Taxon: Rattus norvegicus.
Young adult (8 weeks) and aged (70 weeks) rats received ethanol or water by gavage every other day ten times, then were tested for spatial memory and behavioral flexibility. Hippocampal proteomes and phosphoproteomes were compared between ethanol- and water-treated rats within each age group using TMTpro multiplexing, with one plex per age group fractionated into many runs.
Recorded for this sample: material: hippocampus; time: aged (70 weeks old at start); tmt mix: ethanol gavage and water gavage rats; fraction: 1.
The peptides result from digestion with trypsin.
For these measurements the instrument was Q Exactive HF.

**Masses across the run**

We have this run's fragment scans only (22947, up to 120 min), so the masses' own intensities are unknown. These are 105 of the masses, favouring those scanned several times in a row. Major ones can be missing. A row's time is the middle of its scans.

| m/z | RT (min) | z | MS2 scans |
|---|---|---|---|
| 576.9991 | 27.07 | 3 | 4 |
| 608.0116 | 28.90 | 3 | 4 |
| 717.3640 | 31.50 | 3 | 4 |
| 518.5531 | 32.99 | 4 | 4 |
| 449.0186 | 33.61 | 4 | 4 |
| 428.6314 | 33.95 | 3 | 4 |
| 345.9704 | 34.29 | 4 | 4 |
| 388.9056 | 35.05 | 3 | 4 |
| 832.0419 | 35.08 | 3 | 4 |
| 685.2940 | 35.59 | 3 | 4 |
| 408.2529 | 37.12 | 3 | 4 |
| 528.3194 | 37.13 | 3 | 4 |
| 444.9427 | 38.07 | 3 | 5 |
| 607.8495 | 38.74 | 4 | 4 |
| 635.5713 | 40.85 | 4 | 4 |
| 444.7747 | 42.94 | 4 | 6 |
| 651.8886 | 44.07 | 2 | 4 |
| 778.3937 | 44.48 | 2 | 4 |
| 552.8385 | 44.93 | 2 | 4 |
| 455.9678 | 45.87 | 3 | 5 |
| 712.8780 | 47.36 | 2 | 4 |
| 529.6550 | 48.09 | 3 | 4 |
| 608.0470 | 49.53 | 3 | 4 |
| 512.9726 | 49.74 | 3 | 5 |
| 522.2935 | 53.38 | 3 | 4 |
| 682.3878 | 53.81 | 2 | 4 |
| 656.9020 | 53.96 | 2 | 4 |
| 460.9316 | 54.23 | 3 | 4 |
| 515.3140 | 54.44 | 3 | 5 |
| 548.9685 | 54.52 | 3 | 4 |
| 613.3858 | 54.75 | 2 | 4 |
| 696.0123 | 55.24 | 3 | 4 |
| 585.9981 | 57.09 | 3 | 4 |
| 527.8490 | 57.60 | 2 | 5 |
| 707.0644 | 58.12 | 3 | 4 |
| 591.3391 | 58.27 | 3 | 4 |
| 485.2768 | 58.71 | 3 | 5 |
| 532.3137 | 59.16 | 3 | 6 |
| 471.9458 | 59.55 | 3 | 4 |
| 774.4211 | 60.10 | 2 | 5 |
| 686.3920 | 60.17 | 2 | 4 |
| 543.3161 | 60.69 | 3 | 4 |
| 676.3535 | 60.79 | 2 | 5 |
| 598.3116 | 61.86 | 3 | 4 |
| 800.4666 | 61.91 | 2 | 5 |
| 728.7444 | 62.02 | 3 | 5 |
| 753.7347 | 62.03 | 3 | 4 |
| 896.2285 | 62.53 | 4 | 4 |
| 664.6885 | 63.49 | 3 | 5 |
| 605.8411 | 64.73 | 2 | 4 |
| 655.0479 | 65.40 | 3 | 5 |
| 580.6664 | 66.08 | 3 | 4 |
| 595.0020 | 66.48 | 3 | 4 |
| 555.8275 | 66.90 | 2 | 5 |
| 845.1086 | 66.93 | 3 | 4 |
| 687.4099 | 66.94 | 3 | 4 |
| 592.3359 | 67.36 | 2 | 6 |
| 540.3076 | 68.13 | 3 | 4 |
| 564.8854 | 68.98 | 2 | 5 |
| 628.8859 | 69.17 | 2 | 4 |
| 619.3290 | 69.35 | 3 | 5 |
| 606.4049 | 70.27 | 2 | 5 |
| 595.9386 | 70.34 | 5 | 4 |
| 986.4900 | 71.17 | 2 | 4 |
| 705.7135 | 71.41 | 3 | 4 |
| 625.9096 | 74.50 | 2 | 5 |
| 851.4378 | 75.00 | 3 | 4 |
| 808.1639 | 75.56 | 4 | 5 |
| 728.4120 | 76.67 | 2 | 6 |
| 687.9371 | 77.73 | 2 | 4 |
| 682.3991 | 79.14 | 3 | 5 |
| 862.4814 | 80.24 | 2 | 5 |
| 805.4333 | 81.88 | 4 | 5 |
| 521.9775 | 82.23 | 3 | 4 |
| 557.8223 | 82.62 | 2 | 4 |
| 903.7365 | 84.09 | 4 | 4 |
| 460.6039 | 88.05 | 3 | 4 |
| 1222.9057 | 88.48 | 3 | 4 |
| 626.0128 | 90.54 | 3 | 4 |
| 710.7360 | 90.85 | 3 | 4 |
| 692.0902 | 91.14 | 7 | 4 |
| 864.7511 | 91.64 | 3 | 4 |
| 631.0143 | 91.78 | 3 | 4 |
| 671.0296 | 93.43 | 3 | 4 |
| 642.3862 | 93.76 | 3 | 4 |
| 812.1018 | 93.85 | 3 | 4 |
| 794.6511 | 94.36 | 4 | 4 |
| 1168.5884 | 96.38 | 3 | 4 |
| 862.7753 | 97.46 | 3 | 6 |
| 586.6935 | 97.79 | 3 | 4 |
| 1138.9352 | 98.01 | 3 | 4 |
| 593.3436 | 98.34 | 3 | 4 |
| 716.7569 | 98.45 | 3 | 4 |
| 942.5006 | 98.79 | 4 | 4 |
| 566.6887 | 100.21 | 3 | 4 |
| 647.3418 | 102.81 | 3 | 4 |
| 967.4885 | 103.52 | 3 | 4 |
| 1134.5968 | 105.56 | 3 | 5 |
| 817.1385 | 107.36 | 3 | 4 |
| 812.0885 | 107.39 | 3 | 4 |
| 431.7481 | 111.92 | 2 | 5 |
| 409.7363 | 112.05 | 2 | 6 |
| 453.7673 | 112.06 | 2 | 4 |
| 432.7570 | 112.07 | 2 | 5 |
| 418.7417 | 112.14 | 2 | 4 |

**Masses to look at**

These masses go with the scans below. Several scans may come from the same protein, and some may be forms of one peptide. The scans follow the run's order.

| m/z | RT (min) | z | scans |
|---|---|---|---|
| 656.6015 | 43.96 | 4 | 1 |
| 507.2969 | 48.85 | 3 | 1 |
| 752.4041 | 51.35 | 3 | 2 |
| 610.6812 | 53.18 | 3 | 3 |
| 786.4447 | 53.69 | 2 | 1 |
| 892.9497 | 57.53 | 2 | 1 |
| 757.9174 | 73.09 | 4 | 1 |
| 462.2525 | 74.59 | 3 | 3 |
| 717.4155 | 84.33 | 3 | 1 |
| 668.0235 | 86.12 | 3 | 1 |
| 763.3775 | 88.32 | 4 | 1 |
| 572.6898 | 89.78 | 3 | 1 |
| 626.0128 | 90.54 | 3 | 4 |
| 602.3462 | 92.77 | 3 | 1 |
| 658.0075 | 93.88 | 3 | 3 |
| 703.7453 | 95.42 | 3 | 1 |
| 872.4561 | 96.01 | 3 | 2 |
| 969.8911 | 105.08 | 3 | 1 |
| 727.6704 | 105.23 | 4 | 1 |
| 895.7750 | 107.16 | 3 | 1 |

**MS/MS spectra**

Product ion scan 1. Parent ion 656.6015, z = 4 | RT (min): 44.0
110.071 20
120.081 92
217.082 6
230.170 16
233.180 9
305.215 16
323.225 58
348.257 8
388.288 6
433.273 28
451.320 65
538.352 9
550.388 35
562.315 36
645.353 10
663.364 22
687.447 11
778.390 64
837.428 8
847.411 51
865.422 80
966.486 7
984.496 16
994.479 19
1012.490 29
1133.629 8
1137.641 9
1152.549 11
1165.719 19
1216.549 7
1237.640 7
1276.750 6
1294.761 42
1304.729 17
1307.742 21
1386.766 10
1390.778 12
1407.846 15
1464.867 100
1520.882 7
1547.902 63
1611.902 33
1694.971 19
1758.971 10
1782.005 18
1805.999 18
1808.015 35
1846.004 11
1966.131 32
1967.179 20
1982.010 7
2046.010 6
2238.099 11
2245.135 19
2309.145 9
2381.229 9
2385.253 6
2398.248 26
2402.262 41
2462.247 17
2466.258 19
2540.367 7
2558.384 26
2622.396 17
Rank 1: no reliable match

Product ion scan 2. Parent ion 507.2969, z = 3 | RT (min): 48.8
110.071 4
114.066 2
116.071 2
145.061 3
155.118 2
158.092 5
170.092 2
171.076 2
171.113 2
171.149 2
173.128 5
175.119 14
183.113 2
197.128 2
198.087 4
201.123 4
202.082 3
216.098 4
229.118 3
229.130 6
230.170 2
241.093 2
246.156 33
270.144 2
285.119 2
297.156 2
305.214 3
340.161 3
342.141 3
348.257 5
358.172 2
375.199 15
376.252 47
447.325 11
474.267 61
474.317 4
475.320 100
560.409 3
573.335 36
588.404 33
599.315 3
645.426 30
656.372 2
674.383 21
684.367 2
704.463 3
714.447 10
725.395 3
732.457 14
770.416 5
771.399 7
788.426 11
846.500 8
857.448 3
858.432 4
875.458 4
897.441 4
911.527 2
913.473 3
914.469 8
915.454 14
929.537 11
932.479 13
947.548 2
Rank 1: (tmtpro)-AVIGSNTVVEAR (confidence 99%)
Source protein: Septin-4 (Septin4, A0A096MJN4)
Ions assigned:
175.119 y1
246.156 y2
375.199 y3
474.267 y4
573.335 y5
674.383 y6
788.426 y7
875.458 y8
932.479 y9
376.252 b1
475.320 b2
588.404 b3
645.426 b4
732.457 b5
846.500 b6
947.548 b7
158.092 y1-NH3
229.130 y2-NH3
358.172 y3-NH3
656.372 y6-H2O
770.416 y7-H2O
771.399 y7-NH3
857.448 y8-H2O
858.432 y8-NH3
914.469 y9-H2O
915.454 y9-NH3
714.447 b5-H2O
929.537 b7-H2O
348.257 a1
447.325 a2
560.409 a3
704.463 a5
145.061 int. GS
171.113 int. IG
173.128 int. TV-CO
183.113 int. TV-H2O
198.087 int. NT-H2O
201.123 int. TV
202.082 int. SN
216.098 int. NT
229.118 int. VE
305.214 tag ion

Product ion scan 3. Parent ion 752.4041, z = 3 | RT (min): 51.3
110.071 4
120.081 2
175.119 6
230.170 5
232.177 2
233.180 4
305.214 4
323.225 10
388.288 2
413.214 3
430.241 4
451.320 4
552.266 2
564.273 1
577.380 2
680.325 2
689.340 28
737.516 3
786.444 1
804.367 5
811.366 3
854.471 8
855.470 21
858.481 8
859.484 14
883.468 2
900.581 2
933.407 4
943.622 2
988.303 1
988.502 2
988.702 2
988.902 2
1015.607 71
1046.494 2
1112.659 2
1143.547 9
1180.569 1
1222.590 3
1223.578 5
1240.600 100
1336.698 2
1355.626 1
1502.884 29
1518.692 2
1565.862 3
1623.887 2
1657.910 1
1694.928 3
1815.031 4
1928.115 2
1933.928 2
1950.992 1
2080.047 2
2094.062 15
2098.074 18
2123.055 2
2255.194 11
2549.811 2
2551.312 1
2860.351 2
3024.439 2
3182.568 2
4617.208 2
Rank 1: (tmtpro)-K(tmtpro)YDPPLEDGAMPSAR (confidence 99%)
Source protein: F-actin-capping protein subunit beta (Capzb, Q5XI32)
Ions assigned:
175.119 y1
430.241 y4
689.340 y7
804.367 y8
933.407 y9
1046.494 y10
1143.547 y11
1240.600 y12
1355.626 y13
1518.692 y14
737.516 b1
900.581 b2
1015.607 b3
1112.659 b4
1623.887 b9
1694.928 b10
413.214 y4-NH3
1222.590 y12-H2O
1223.578 y12-NH3
2255.194 parent
552.266 int. PPLED
305.214 tag ion

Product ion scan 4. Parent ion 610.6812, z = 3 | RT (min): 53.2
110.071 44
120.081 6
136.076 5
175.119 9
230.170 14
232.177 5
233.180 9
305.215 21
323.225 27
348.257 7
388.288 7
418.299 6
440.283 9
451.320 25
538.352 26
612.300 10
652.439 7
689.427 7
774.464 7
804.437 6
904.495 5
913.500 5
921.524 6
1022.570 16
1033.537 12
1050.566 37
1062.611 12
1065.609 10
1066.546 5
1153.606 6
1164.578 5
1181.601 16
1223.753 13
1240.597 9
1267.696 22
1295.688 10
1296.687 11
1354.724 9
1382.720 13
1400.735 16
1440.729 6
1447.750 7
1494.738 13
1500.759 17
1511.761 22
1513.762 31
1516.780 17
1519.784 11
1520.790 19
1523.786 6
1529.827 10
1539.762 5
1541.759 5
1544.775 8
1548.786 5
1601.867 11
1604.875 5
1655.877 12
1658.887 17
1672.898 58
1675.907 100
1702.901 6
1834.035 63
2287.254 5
Rank 1: unknown

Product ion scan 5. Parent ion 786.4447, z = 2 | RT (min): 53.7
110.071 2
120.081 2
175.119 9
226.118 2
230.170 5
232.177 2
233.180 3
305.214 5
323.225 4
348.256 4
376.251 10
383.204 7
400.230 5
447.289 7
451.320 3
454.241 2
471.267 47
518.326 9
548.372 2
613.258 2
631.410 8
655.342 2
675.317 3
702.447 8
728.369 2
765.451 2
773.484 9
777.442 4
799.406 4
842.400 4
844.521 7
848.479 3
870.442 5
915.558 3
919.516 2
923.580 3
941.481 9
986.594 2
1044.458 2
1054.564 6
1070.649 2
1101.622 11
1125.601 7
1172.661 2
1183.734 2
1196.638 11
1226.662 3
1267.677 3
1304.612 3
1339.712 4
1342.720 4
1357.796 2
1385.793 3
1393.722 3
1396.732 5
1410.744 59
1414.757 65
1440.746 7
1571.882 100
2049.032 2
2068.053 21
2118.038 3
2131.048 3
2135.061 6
Rank 1: (tmtpro)-AAALAAAAADAPQR (confidence 99%)
Source protein: Nedd4 family interacting protein 2 (Ndfip2, A0A8I6G338)
Ions assigned:
175.119 y1
400.230 y3
471.267 y4
728.369 y7
799.406 y8
870.442 y9
941.481 y10
1054.564 y11
1125.601 y12
1196.638 y13
376.251 b1
447.289 b2
518.326 b3
631.410 b4
702.447 b5
773.484 b6
844.521 b7
915.558 b8
986.594 b9
1101.622 b10
1172.661 b11
383.204 y3-NH3
454.241 y4-NH3
348.256 a1
777.442 parent-H2O^2
1571.882 parent
305.214 tag ion

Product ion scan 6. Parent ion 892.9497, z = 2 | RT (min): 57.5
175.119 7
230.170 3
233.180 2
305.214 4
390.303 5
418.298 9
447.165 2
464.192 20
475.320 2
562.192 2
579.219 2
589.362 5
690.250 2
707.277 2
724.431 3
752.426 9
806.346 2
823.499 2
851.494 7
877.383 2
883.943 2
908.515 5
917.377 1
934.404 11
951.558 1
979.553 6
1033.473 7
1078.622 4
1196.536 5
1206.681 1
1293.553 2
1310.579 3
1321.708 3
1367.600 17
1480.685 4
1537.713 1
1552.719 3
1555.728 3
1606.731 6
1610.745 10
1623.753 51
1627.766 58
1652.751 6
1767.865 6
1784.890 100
Rank 1: (tmtpro)-LGNYVGAVQDC(cam)ER (confidence 99%)
Source protein: Small glutamine-rich tetratricopeptide repeat-containing protein alpha (Sgta, O70593)
Ions assigned:
175.119 y1
464.192 y3
579.219 y4
707.277 y5
806.346 y6
877.383 y7
934.404 y8
1033.473 y9
1196.536 y10
1310.579 y11
1367.600 y12
418.298 b1
475.320 b2
589.362 b3
752.426 b4
851.494 b5
908.515 b6
979.553 b7
1078.622 b8
1206.681 b9
1321.708 b10
447.165 y3-NH3
562.192 y4-NH3
690.250 y5-NH3
917.377 y8-NH3
1293.553 y11-NH3
390.303 a1
724.431 a4
823.499 a5
951.558 a7
883.943 parent-H2O^2
1784.890 parent
305.214 tag ion

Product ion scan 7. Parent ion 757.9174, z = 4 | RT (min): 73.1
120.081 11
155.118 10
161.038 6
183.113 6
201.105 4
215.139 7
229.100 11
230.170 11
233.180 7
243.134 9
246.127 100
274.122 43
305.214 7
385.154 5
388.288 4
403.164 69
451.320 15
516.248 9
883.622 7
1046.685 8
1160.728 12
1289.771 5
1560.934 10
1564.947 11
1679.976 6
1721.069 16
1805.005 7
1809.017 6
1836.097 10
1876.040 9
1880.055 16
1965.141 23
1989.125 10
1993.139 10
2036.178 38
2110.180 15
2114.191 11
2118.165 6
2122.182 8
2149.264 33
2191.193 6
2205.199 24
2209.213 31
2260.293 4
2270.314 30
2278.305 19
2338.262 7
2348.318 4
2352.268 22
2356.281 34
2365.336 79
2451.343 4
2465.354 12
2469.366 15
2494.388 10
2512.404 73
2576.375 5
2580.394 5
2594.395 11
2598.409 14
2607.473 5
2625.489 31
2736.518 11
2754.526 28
Rank 1: C(cam)LELFSELAEDK(tmtpro)ENYK(tmtpro)K(tmtpro) (confidence 99%)
Source protein: Heat shock protein HSP 90-beta (Hsp90ab1, P34058)
Ions assigned:
451.320 y1
883.622 y2
1046.685 y3
1160.728 y4
1289.771 y5
274.122 b2
403.164 b3
516.248 b4
2348.318 y12-H2O
385.154 b3-H2O
246.127 a2
120.081 immonium F
305.214 tag ion

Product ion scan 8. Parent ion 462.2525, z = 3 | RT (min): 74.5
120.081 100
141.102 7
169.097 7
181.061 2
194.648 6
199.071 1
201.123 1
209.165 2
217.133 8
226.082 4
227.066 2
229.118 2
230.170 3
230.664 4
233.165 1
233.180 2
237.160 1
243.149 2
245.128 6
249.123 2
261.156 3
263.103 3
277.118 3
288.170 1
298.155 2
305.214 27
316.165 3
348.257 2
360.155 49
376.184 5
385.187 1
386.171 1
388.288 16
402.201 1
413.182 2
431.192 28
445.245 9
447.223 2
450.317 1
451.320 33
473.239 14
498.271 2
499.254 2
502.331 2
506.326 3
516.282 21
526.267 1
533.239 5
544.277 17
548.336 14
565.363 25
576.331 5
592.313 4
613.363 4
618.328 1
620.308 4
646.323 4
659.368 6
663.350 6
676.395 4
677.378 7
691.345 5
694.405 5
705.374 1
Rank 1: APFDLFENK(tmtpro) (confidence 99%)
Source protein: Heat shock protein HSP 90-beta (Hsp90ab1, P34058)
Ions assigned:
451.320 y1
565.363 y2
694.405 y3
169.097 b2
316.165 b3
431.192 b4
544.277 b5
691.345 b6
548.336 y2-NH3
676.395 y3-H2O
677.378 y3-NH3
298.155 b3-H2O
413.182 b4-H2O
526.267 b5-H2O
141.102 a2
288.170 a3
516.282 a5
663.350 a6
201.123 int. DL-CO
217.133 int. PF-CO
229.118 int. DL
245.128 int. PF
249.123 int. FE-CO
263.103 int. FD
277.118 int. FE
360.155 int. PFD
376.184 int. FDL
473.239 int. PFDL
620.308 int. PFDLF
120.081 immonium F
305.214 tag ion

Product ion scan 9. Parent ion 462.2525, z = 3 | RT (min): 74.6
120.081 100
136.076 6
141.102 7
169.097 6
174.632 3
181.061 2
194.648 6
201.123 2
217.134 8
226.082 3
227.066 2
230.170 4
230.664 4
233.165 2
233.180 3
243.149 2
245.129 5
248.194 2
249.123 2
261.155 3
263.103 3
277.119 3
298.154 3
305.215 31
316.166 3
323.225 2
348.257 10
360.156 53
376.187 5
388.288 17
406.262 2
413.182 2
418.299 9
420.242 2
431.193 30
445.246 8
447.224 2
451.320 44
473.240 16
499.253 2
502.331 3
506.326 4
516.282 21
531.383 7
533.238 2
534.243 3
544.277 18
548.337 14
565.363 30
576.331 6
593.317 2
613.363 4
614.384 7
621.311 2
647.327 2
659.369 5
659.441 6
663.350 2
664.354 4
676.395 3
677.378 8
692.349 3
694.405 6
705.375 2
Same precursor as scan 8 and at about the same time. Recurring here: scan 8's b2, b3, b4, b5, y1, y2 and y3.
Rank 1: APFDLFENK(tmtpro) (confidence 99%)
Source protein: Heat shock protein HSP 90-beta (Hsp90ab1, P34058)
Ions assigned:
451.320 y1
565.363 y2
694.405 y3
169.097 b2
316.166 b3
431.193 b4
544.277 b5
548.337 y2-NH3
676.395 y3-H2O
677.378 y3-NH3
298.154 b3-H2O
413.182 b4-H2O
141.102 a2
516.282 a5
217.134 int. PF-CO
245.129 int. PF
249.123 int. FE-CO
263.103 int. FD
277.119 int. FE
360.156 int. PFD
376.187 int. FDL
473.240 int. PFDL
120.081 immonium F
305.215 tag ion

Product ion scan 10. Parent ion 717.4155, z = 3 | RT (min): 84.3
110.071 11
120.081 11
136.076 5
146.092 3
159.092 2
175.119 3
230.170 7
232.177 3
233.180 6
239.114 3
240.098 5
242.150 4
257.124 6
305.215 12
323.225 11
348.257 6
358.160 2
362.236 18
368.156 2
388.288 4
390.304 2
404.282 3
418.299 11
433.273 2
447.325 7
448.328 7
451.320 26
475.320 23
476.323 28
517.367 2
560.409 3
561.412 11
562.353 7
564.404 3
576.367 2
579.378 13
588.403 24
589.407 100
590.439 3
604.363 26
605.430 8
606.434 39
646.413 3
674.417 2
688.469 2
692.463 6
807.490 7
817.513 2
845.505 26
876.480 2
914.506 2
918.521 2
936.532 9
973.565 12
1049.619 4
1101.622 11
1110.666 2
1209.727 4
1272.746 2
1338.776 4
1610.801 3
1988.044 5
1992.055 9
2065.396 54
Rank 1: (tmtpro)-IGELQQQIEDLQK(tmtpro) (confidence 99%)
Source protein: Hook microtubule-tethering protein 1 (Hook1, A0ABK0LH30)
Ions assigned:
451.320 y1
579.378 y2
692.463 y3
807.490 y4
936.532 y5
1049.619 y6
418.299 b1
475.320 b2
604.363 b3
845.505 b5
973.565 b6
1101.622 b7
562.353 y2-NH3
918.521 y5-H2O
390.304 a1
447.325 a2
576.367 a3
817.513 a5
358.160 int. IED
305.215 tag ion

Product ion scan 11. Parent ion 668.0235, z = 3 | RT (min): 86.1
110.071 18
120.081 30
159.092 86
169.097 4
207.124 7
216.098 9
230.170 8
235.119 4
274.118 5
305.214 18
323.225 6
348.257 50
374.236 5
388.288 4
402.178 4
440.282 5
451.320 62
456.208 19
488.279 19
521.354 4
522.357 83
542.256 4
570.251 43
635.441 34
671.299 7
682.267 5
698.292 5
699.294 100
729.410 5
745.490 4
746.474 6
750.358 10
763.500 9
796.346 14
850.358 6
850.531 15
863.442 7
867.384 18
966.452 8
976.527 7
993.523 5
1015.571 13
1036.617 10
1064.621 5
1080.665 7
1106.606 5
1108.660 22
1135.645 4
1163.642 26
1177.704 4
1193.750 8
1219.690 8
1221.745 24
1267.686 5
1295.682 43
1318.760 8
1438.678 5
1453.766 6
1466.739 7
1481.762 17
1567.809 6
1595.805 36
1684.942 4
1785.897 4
Rank 1: (tmtpro)-C(triox)NEPAVWSQLAK(tmtpro) (confidence 90%)
Source protein: Clathrin heavy chain 1 (Cltc, P11442)
Ions assigned:
451.320 y1
522.357 y2
635.441 y3
763.500 y4
850.531 y5
1036.617 y6
456.208 b1
570.251 b2
699.294 b3
796.346 b4
867.384 b5
966.452 b6
745.490 y4-H2O
746.474 y4-NH3
682.267 b3-NH3
850.358 b5-NH3
542.256 a2
671.299 a3
169.097 int. PA
216.098 int. SQ
274.118 int. WS
402.178 int. WSQ
159.092 immonium W
305.214 tag ion

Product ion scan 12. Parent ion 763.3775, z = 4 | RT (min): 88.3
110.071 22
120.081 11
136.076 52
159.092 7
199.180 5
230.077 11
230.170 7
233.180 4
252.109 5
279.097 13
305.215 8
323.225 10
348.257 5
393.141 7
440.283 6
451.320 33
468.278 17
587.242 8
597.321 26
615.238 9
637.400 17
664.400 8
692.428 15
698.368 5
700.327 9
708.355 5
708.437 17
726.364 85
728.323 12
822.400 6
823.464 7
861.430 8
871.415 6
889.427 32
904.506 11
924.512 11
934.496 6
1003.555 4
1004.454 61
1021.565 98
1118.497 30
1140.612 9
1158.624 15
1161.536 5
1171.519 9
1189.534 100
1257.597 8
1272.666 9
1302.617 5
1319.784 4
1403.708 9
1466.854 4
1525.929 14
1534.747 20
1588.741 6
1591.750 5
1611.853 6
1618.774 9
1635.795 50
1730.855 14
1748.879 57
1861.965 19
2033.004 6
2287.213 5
Rank 1: (tmtpro)-YEEYDNAIITMMNHPTDAWK(tmtpro) (confidence 99%)
Source protein: Clathrin heavy chain 1 (Cltc, P11442)
Ions assigned:
451.320 y1
637.400 y2
708.437 y3
823.464 y4
924.512 y5
1021.565 y6
1158.624 y7
1272.666 y8
1403.708 y9
1534.747 y10
1635.795 y11
1748.879 y12
1861.965 y13
468.278 b1
597.321 b2
726.364 b3
889.427 b4
1004.454 b5
1118.497 b6
1189.534 b7
1302.617 b8
1003.555 y6-H2O
1140.612 y7-H2O
1618.774 y11-NH3
1730.855 y12-H2O
708.355 b3-H2O
871.415 b4-H2O
1171.519 b7-H2O
440.283 a1
698.368 a3
861.430 a4
1161.536 a7
230.077 int. DN
252.109 int. NH
279.097 int. YD
393.141 int. YDN
110.071 immonium H
136.076 immonium Y
159.092 immonium W
305.215 tag ion

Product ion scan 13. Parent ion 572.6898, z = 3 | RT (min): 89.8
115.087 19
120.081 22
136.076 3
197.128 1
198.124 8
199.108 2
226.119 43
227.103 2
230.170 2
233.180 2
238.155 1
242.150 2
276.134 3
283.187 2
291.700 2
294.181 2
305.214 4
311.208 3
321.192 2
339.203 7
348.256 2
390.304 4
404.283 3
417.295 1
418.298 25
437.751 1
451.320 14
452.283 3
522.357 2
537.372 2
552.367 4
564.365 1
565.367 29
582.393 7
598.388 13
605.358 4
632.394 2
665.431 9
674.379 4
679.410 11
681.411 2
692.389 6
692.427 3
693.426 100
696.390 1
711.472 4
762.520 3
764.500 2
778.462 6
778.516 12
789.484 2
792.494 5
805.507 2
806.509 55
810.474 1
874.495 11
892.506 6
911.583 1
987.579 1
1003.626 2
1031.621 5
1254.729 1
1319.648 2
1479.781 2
Rank 1: (tmtpro)-VSNSLSLLFK(tmtpro) (confidence 99%)
Source protein: Dopamine beta-hydroxylase (Dbh, Q05754)
Ions assigned:
451.320 y1
598.388 y2
711.472 y3
911.583 y5
404.283 b1
605.358 b3
692.389 b4
892.506 b6
674.379 b4-H2O
874.495 b6-H2O
987.579 b7-H2O
120.081 immonium F
305.214 tag ion

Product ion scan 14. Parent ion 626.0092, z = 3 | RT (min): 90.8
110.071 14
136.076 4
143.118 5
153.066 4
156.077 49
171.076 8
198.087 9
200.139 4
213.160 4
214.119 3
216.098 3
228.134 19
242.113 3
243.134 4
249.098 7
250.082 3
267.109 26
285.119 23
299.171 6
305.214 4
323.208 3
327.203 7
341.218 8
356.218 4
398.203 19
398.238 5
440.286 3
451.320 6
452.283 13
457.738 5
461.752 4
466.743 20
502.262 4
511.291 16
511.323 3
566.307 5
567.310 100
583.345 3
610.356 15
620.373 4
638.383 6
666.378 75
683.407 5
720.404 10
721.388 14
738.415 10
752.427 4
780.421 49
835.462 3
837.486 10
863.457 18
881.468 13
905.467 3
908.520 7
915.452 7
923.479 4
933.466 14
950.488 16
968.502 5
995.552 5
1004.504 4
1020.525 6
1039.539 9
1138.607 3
Rank 1: (tmtpro)-FDVNTSAVQVLIEH (confidence 99%)
Source protein: Clathrin heavy chain 1 (Cltc, P11442)
Ions assigned:
156.077 y1
285.119 y2
398.203 y3
511.291 y4
610.356 y5
738.415 y6
837.486 y7
908.520 y8
995.552 y9
452.283 b1
567.310 b2
666.378 b3
780.421 b4
881.468 b5
968.502 b6
1039.539 b7
1138.607 b8
267.109 y2-H2O
720.404 y6-H2O
721.388 y6-NH3
863.457 b5-H2O
950.488 b6-H2O
638.383 a3
752.427 a4
198.087 int. NT-H2O
200.139 int. VQ-CO
213.160 int. VL
214.119 int. VN
216.098 int. NT
228.134 int. VQ
243.134 int. IE
299.171 int. AVQ
327.203 int. VQV
341.218 int. QVL
356.218 int. LIE
398.238 int. AVQV
440.286 int. VQVL
110.071 immonium H
305.214 tag ion

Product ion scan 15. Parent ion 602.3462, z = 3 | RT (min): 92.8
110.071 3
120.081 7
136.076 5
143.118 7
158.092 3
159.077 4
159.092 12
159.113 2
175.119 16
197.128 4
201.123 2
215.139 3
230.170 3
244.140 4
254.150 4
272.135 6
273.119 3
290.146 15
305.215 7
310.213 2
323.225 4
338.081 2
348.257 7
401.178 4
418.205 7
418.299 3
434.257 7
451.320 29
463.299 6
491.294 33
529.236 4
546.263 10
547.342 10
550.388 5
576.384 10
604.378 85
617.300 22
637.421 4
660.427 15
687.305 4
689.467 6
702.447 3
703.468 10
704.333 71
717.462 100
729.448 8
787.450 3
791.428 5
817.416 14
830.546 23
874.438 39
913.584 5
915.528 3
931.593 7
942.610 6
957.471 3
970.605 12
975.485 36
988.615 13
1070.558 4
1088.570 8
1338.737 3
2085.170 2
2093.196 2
Rank 1: (tmtpro)-WLLLTGISAQQN(deam)R (confidence 99%)
Source protein: Clathrin heavy chain 1 (Cltc, P11442)
Ions assigned:
175.119 y1
290.146 y2
418.205 y3
546.263 y4
617.300 y5
704.333 y6
817.416 y7
874.438 y8
975.485 y9
1088.570 y10
491.294 b1
604.378 b2
717.462 b3
830.546 b4
931.593 b5
988.615 b6
158.092 y1-NH3
272.135 y2-H2O
273.119 y2-NH3
401.178 y3-NH3
529.236 y4-NH3
687.305 y6-NH3
957.471 y9-H2O
1070.558 y10-H2O
913.584 b5-H2O
970.605 b6-H2O
463.299 a1
576.384 a2
689.467 a3
159.077 int. TG
197.128 int. LT-H2O
201.123 int. IS
215.139 int. LT
159.092 immonium W
305.215 tag ion

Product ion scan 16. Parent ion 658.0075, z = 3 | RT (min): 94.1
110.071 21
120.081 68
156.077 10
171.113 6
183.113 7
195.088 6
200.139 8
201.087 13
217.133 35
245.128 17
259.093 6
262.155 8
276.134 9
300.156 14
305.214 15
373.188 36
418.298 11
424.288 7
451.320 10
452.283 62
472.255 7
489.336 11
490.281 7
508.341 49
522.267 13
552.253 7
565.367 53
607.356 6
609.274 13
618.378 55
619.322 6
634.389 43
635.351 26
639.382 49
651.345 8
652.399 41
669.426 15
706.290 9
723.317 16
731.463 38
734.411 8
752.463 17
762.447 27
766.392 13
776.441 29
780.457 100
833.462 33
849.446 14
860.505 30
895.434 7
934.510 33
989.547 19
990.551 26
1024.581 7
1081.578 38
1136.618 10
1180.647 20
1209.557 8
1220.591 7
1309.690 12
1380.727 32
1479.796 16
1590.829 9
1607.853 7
Rank 1: (tmtpro)-LAELEEFINGPNNAH (confidence 99%)
Source protein: Clathrin heavy chain 1 (Cltc, P11442)
Ions assigned:
156.077 y1
552.253 y5
609.274 y6
723.317 y7
418.298 b1
489.336 b2
618.378 b3
731.463 b4
860.505 b5
989.547 b6
1136.618 b7
706.290 y7-NH3
110.071 immonium H
120.081 immonium F
305.214 tag ion

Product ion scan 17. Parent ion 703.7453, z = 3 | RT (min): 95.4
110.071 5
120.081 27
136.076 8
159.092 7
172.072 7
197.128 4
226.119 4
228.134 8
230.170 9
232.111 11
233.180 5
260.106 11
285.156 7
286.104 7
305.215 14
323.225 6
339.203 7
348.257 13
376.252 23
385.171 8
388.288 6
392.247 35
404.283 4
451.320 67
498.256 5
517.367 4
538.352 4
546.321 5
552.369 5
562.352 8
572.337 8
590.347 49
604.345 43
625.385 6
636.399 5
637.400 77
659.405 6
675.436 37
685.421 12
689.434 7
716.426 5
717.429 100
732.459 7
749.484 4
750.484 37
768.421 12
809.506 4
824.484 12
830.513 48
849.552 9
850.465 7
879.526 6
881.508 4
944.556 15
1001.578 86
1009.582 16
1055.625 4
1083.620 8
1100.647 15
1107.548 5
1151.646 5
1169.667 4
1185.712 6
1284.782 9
Rank 1: (tmtpro)-APMILNGVC(cam)VIWK(tmtpro) (confidence 99%)
Source protein: Core-binding factor subunit beta (Cbfb, A6IYM1)
Ions assigned:
451.320 y1
637.400 y2
750.484 y3
849.552 y4
1009.582 y5
376.252 b1
604.345 b3
717.429 b4
830.513 b5
944.556 b6
1001.578 b7
1100.647 b8
546.321 y6-NH3^2
1083.620 b8-NH3
348.257 a1
689.434 a4
172.072 int. NG
228.134 int. LN
232.111 int. VC(cam)-CO
260.106 int. VC(cam)
285.156 int. LNG
159.092 immonium W
305.215 tag ion

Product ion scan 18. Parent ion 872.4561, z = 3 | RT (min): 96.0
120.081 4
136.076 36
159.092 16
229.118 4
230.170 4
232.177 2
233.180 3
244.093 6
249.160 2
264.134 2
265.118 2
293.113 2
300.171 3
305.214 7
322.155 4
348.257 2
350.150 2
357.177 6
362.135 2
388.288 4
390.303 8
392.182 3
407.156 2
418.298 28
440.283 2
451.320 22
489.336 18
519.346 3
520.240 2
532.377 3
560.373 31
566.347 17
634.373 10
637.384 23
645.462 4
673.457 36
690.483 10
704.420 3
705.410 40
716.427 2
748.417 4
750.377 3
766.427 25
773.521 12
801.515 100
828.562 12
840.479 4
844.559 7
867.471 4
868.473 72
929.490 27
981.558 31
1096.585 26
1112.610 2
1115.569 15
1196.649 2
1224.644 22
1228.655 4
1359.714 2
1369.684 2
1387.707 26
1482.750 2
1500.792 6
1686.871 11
Rank 1: (tmtpro)-ITDAYLDQYLWYEADK(tmtpro) (confidence 99%)
Source protein: Pre-mRNA-processing-splicing factor 8 (Prpf8, G3V6H2)
Ions assigned:
451.320 y1
566.347 y2
637.384 y3
766.427 y4
929.490 y5
1115.569 y6
1228.655 y7
418.298 b1
519.346 b2
634.373 b3
705.410 b4
868.473 b5
981.558 b6
1096.585 b7
1224.644 b8
1387.707 b9
1500.792 b10
1686.871 b11
748.417 y4-H2O
1369.684 b9-H2O
390.303 a1
840.479 a5
1196.649 a8
1359.714 a9
229.118 int. LD
244.093 int. DQ
265.118 int. YE-CO
293.113 int. YE
300.171 int. LW
322.155 int. WY-CO
350.150 int. WY
357.177 int. LDQ
392.182 int. YLD
407.156 int. DQY
520.240 int. YLDQ
136.076 immonium Y
159.092 immonium W
305.214 tag ion

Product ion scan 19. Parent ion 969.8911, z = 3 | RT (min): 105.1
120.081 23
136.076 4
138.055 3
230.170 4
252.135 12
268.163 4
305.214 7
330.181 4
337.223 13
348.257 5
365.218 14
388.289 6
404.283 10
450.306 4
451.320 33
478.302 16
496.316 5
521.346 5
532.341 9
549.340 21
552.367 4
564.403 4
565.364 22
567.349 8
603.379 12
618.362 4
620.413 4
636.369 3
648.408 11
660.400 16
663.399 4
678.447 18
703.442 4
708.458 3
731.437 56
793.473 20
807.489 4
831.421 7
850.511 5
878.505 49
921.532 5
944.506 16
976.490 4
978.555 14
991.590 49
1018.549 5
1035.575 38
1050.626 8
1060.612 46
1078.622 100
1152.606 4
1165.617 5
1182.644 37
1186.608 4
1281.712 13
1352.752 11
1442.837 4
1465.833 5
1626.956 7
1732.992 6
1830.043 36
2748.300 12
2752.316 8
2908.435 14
Rank 1: (tmtpro)-VGAAGAFLSPPGLLAVFGGQDLNK(tmtpro) (confidence 99%)
Source protein: Multiple epidermal growth factor-like domains protein 8 (Megf8, Q9QYP0)
Ions assigned:
451.320 y1
565.364 y2
678.447 y3
793.473 y4
921.532 y5
978.555 y6
1035.575 y7
1182.644 y8
1281.712 y9
1352.752 y10
1465.833 y11
1732.992 y14
1830.043 y15
404.283 b1
532.341 b3
603.379 b4
660.400 b5
731.437 b6
878.505 b7
991.590 b8
1078.622 b9
1442.837 b13
1626.956 b15
1018.549 y7-NH3
1165.617 y8-NH3
1060.612 b9-H2O
703.442 a6
850.511 a7
1050.626 a9
252.135 int. PPG
268.163 int. PGL
365.218 int. PPGL
478.302 int. PPGLL
549.340 int. PPGLLA
120.081 immonium F
305.214 tag ion

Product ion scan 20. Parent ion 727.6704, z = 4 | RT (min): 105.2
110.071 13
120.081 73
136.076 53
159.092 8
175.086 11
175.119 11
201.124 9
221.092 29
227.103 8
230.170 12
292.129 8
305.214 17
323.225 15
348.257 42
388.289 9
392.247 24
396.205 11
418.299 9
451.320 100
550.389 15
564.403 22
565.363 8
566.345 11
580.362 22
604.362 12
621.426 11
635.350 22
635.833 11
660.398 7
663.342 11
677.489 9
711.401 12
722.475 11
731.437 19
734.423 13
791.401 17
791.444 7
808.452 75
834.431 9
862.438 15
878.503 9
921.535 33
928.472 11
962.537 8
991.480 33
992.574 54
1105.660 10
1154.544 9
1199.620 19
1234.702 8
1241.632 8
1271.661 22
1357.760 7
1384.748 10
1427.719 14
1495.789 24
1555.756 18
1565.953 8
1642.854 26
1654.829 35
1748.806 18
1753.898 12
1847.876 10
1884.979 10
Same neutral mass as scan 19, at another charge and at about the same time. The peaks in common include scan 19's b5, b6, b7, y1, y2 and y5.
Rank 1: (tmtpro)-VGAAGAFLSPPGLLAVFGGQDLNK(tmtpro) (confidence 90%)
Source protein: Multiple epidermal growth factor-like domains protein 8 (Megf8, Q9QYP0)
Ions assigned:
451.320 y1
565.363 y2
921.535 y5
660.398 b5
731.437 b6
878.503 b7
120.081 immonium F
305.214 tag ion

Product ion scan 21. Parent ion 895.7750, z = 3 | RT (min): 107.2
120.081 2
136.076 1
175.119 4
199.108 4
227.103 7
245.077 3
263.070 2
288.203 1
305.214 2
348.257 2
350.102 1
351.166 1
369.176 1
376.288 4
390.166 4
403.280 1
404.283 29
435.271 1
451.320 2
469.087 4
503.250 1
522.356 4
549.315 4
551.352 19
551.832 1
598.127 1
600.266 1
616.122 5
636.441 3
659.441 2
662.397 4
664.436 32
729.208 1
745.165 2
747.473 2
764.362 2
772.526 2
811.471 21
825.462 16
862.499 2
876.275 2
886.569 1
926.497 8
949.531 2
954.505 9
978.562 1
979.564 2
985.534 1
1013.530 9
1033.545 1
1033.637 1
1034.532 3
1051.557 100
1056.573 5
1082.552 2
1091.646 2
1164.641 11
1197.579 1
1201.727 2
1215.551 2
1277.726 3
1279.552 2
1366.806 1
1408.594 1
Rank 1: (tmtpro)-VFIM(ox)DSC(triox)DELIPEYLNFIR (confidence 90%)
Source protein: Heat shock protein HSP 90-beta (Hsp90ab1, P34058)
Ions assigned:
175.119 y1
288.203 y2
435.271 y3
549.315 y4
662.397 y5
825.462 y6
954.505 y7
1051.557 y8
1164.641 y9
1277.726 y10
404.283 b1
551.352 b2
664.436 b3
811.471 b4
926.497 b5
1013.530 b6
1279.552 b8
1408.594 b9
1033.545 y8-H2O
1034.532 y8-NH3
747.473 b4-CH4SO
862.499 b5-CH4SO
949.531 b6-CH4SO
1215.551 b8-CH4SO
376.288 a1
636.441 a3
985.534 a6
199.108 int. PE-CO
227.103 int. PE
245.077 int. DE
263.070 int. M(ox)D
350.102 int. M(ox)DS
390.166 int. PEY
469.087 int. DSC(triox)D
503.250 int. IPEY
764.362 int. PEYLNF
120.081 immonium F
136.076 immonium Y
305.214 tag ion

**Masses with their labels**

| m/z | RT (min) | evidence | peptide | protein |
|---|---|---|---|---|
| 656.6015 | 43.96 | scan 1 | not assigned | - |
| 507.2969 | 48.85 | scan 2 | (tmtpro)-AVIGSNTVVEAR | Septin4 |
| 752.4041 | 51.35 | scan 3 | (tmtpro)-K(tmtpro)YDPPLEDGAMPSAR | Capzb |
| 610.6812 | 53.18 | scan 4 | not assigned | - |
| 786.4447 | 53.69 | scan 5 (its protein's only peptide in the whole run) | (tmtpro)-AAALAAAAADAPQR | Ndfip2 (rests on one peptide) |
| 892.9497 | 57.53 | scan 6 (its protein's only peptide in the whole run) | (tmtpro)-LGNYVGAVQDC(cam)ER | Sgta (rests on one peptide) |
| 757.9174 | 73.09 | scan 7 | C(cam)LELFSELAEDK(tmtpro)ENYK(tmtpro)K(tmtpro) | Hsp90ab1 |
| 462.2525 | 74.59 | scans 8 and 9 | APFDLFENK(tmtpro) | Hsp90ab1 |
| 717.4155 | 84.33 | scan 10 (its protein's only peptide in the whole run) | (tmtpro)-IGELQQQIEDLQK(tmtpro) | Hook1 (rests on one peptide) |
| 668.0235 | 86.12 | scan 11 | (tmtpro)-C(triox)NEPAVWSQLAK(tmtpro) | Cltc |
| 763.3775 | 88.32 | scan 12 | (tmtpro)-YEEYDNAIITMMNHPTDAWK(tmtpro) | Cltc |
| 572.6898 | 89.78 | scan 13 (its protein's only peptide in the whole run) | (tmtpro)-VSNSLSLLFK(tmtpro) | Dbh (rests on one peptide) |
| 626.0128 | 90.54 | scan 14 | (tmtpro)-FDVNTSAVQVLIEH | Cltc |
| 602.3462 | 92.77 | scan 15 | (tmtpro)-WLLLTGISAQQN(deam)R | Cltc |
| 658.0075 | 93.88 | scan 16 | (tmtpro)-LAELEEFINGPNNAH | Cltc |
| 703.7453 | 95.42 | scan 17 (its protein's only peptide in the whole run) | (tmtpro)-APMILNGVC(cam)VIWK(tmtpro) | Cbfb (rests on one peptide) |
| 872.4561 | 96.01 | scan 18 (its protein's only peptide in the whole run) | (tmtpro)-ITDAYLDQYLWYEADK(tmtpro) | Prpf8 (rests on one peptide) |
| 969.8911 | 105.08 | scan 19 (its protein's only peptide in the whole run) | (tmtpro)-VGAAGAFLSPPGLLAVFGGQDLNK(tmtpro) | Megf8 (rests on one peptide) |
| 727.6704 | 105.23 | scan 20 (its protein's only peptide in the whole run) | (tmtpro)-VGAAGAFLSPPGLLAVFGGQDLNK(tmtpro) | Megf8 (rests on one peptide) |
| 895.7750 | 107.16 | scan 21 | (tmtpro)-VFIM(ox)DSC(triox)DELIPEYLNFIR | Hsp90ab1 |

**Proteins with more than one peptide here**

- Scans 7, 8, 9 and 21: 3 peptides of Heat shock protein HSP 90-beta (Hsp90ab1, P34058). These scans cover residues 339-347, 360-378 and 412-428 of its 724 residues.
- Scans 11, 12, 14, 15 and 16: 5 peptides of Clathrin heavy chain 1 (Cltc, P11442). These scans cover residues 164-176, 1075-1088, 1102-1113, 1183-1197 and 1368-1387 of its 1675 residues.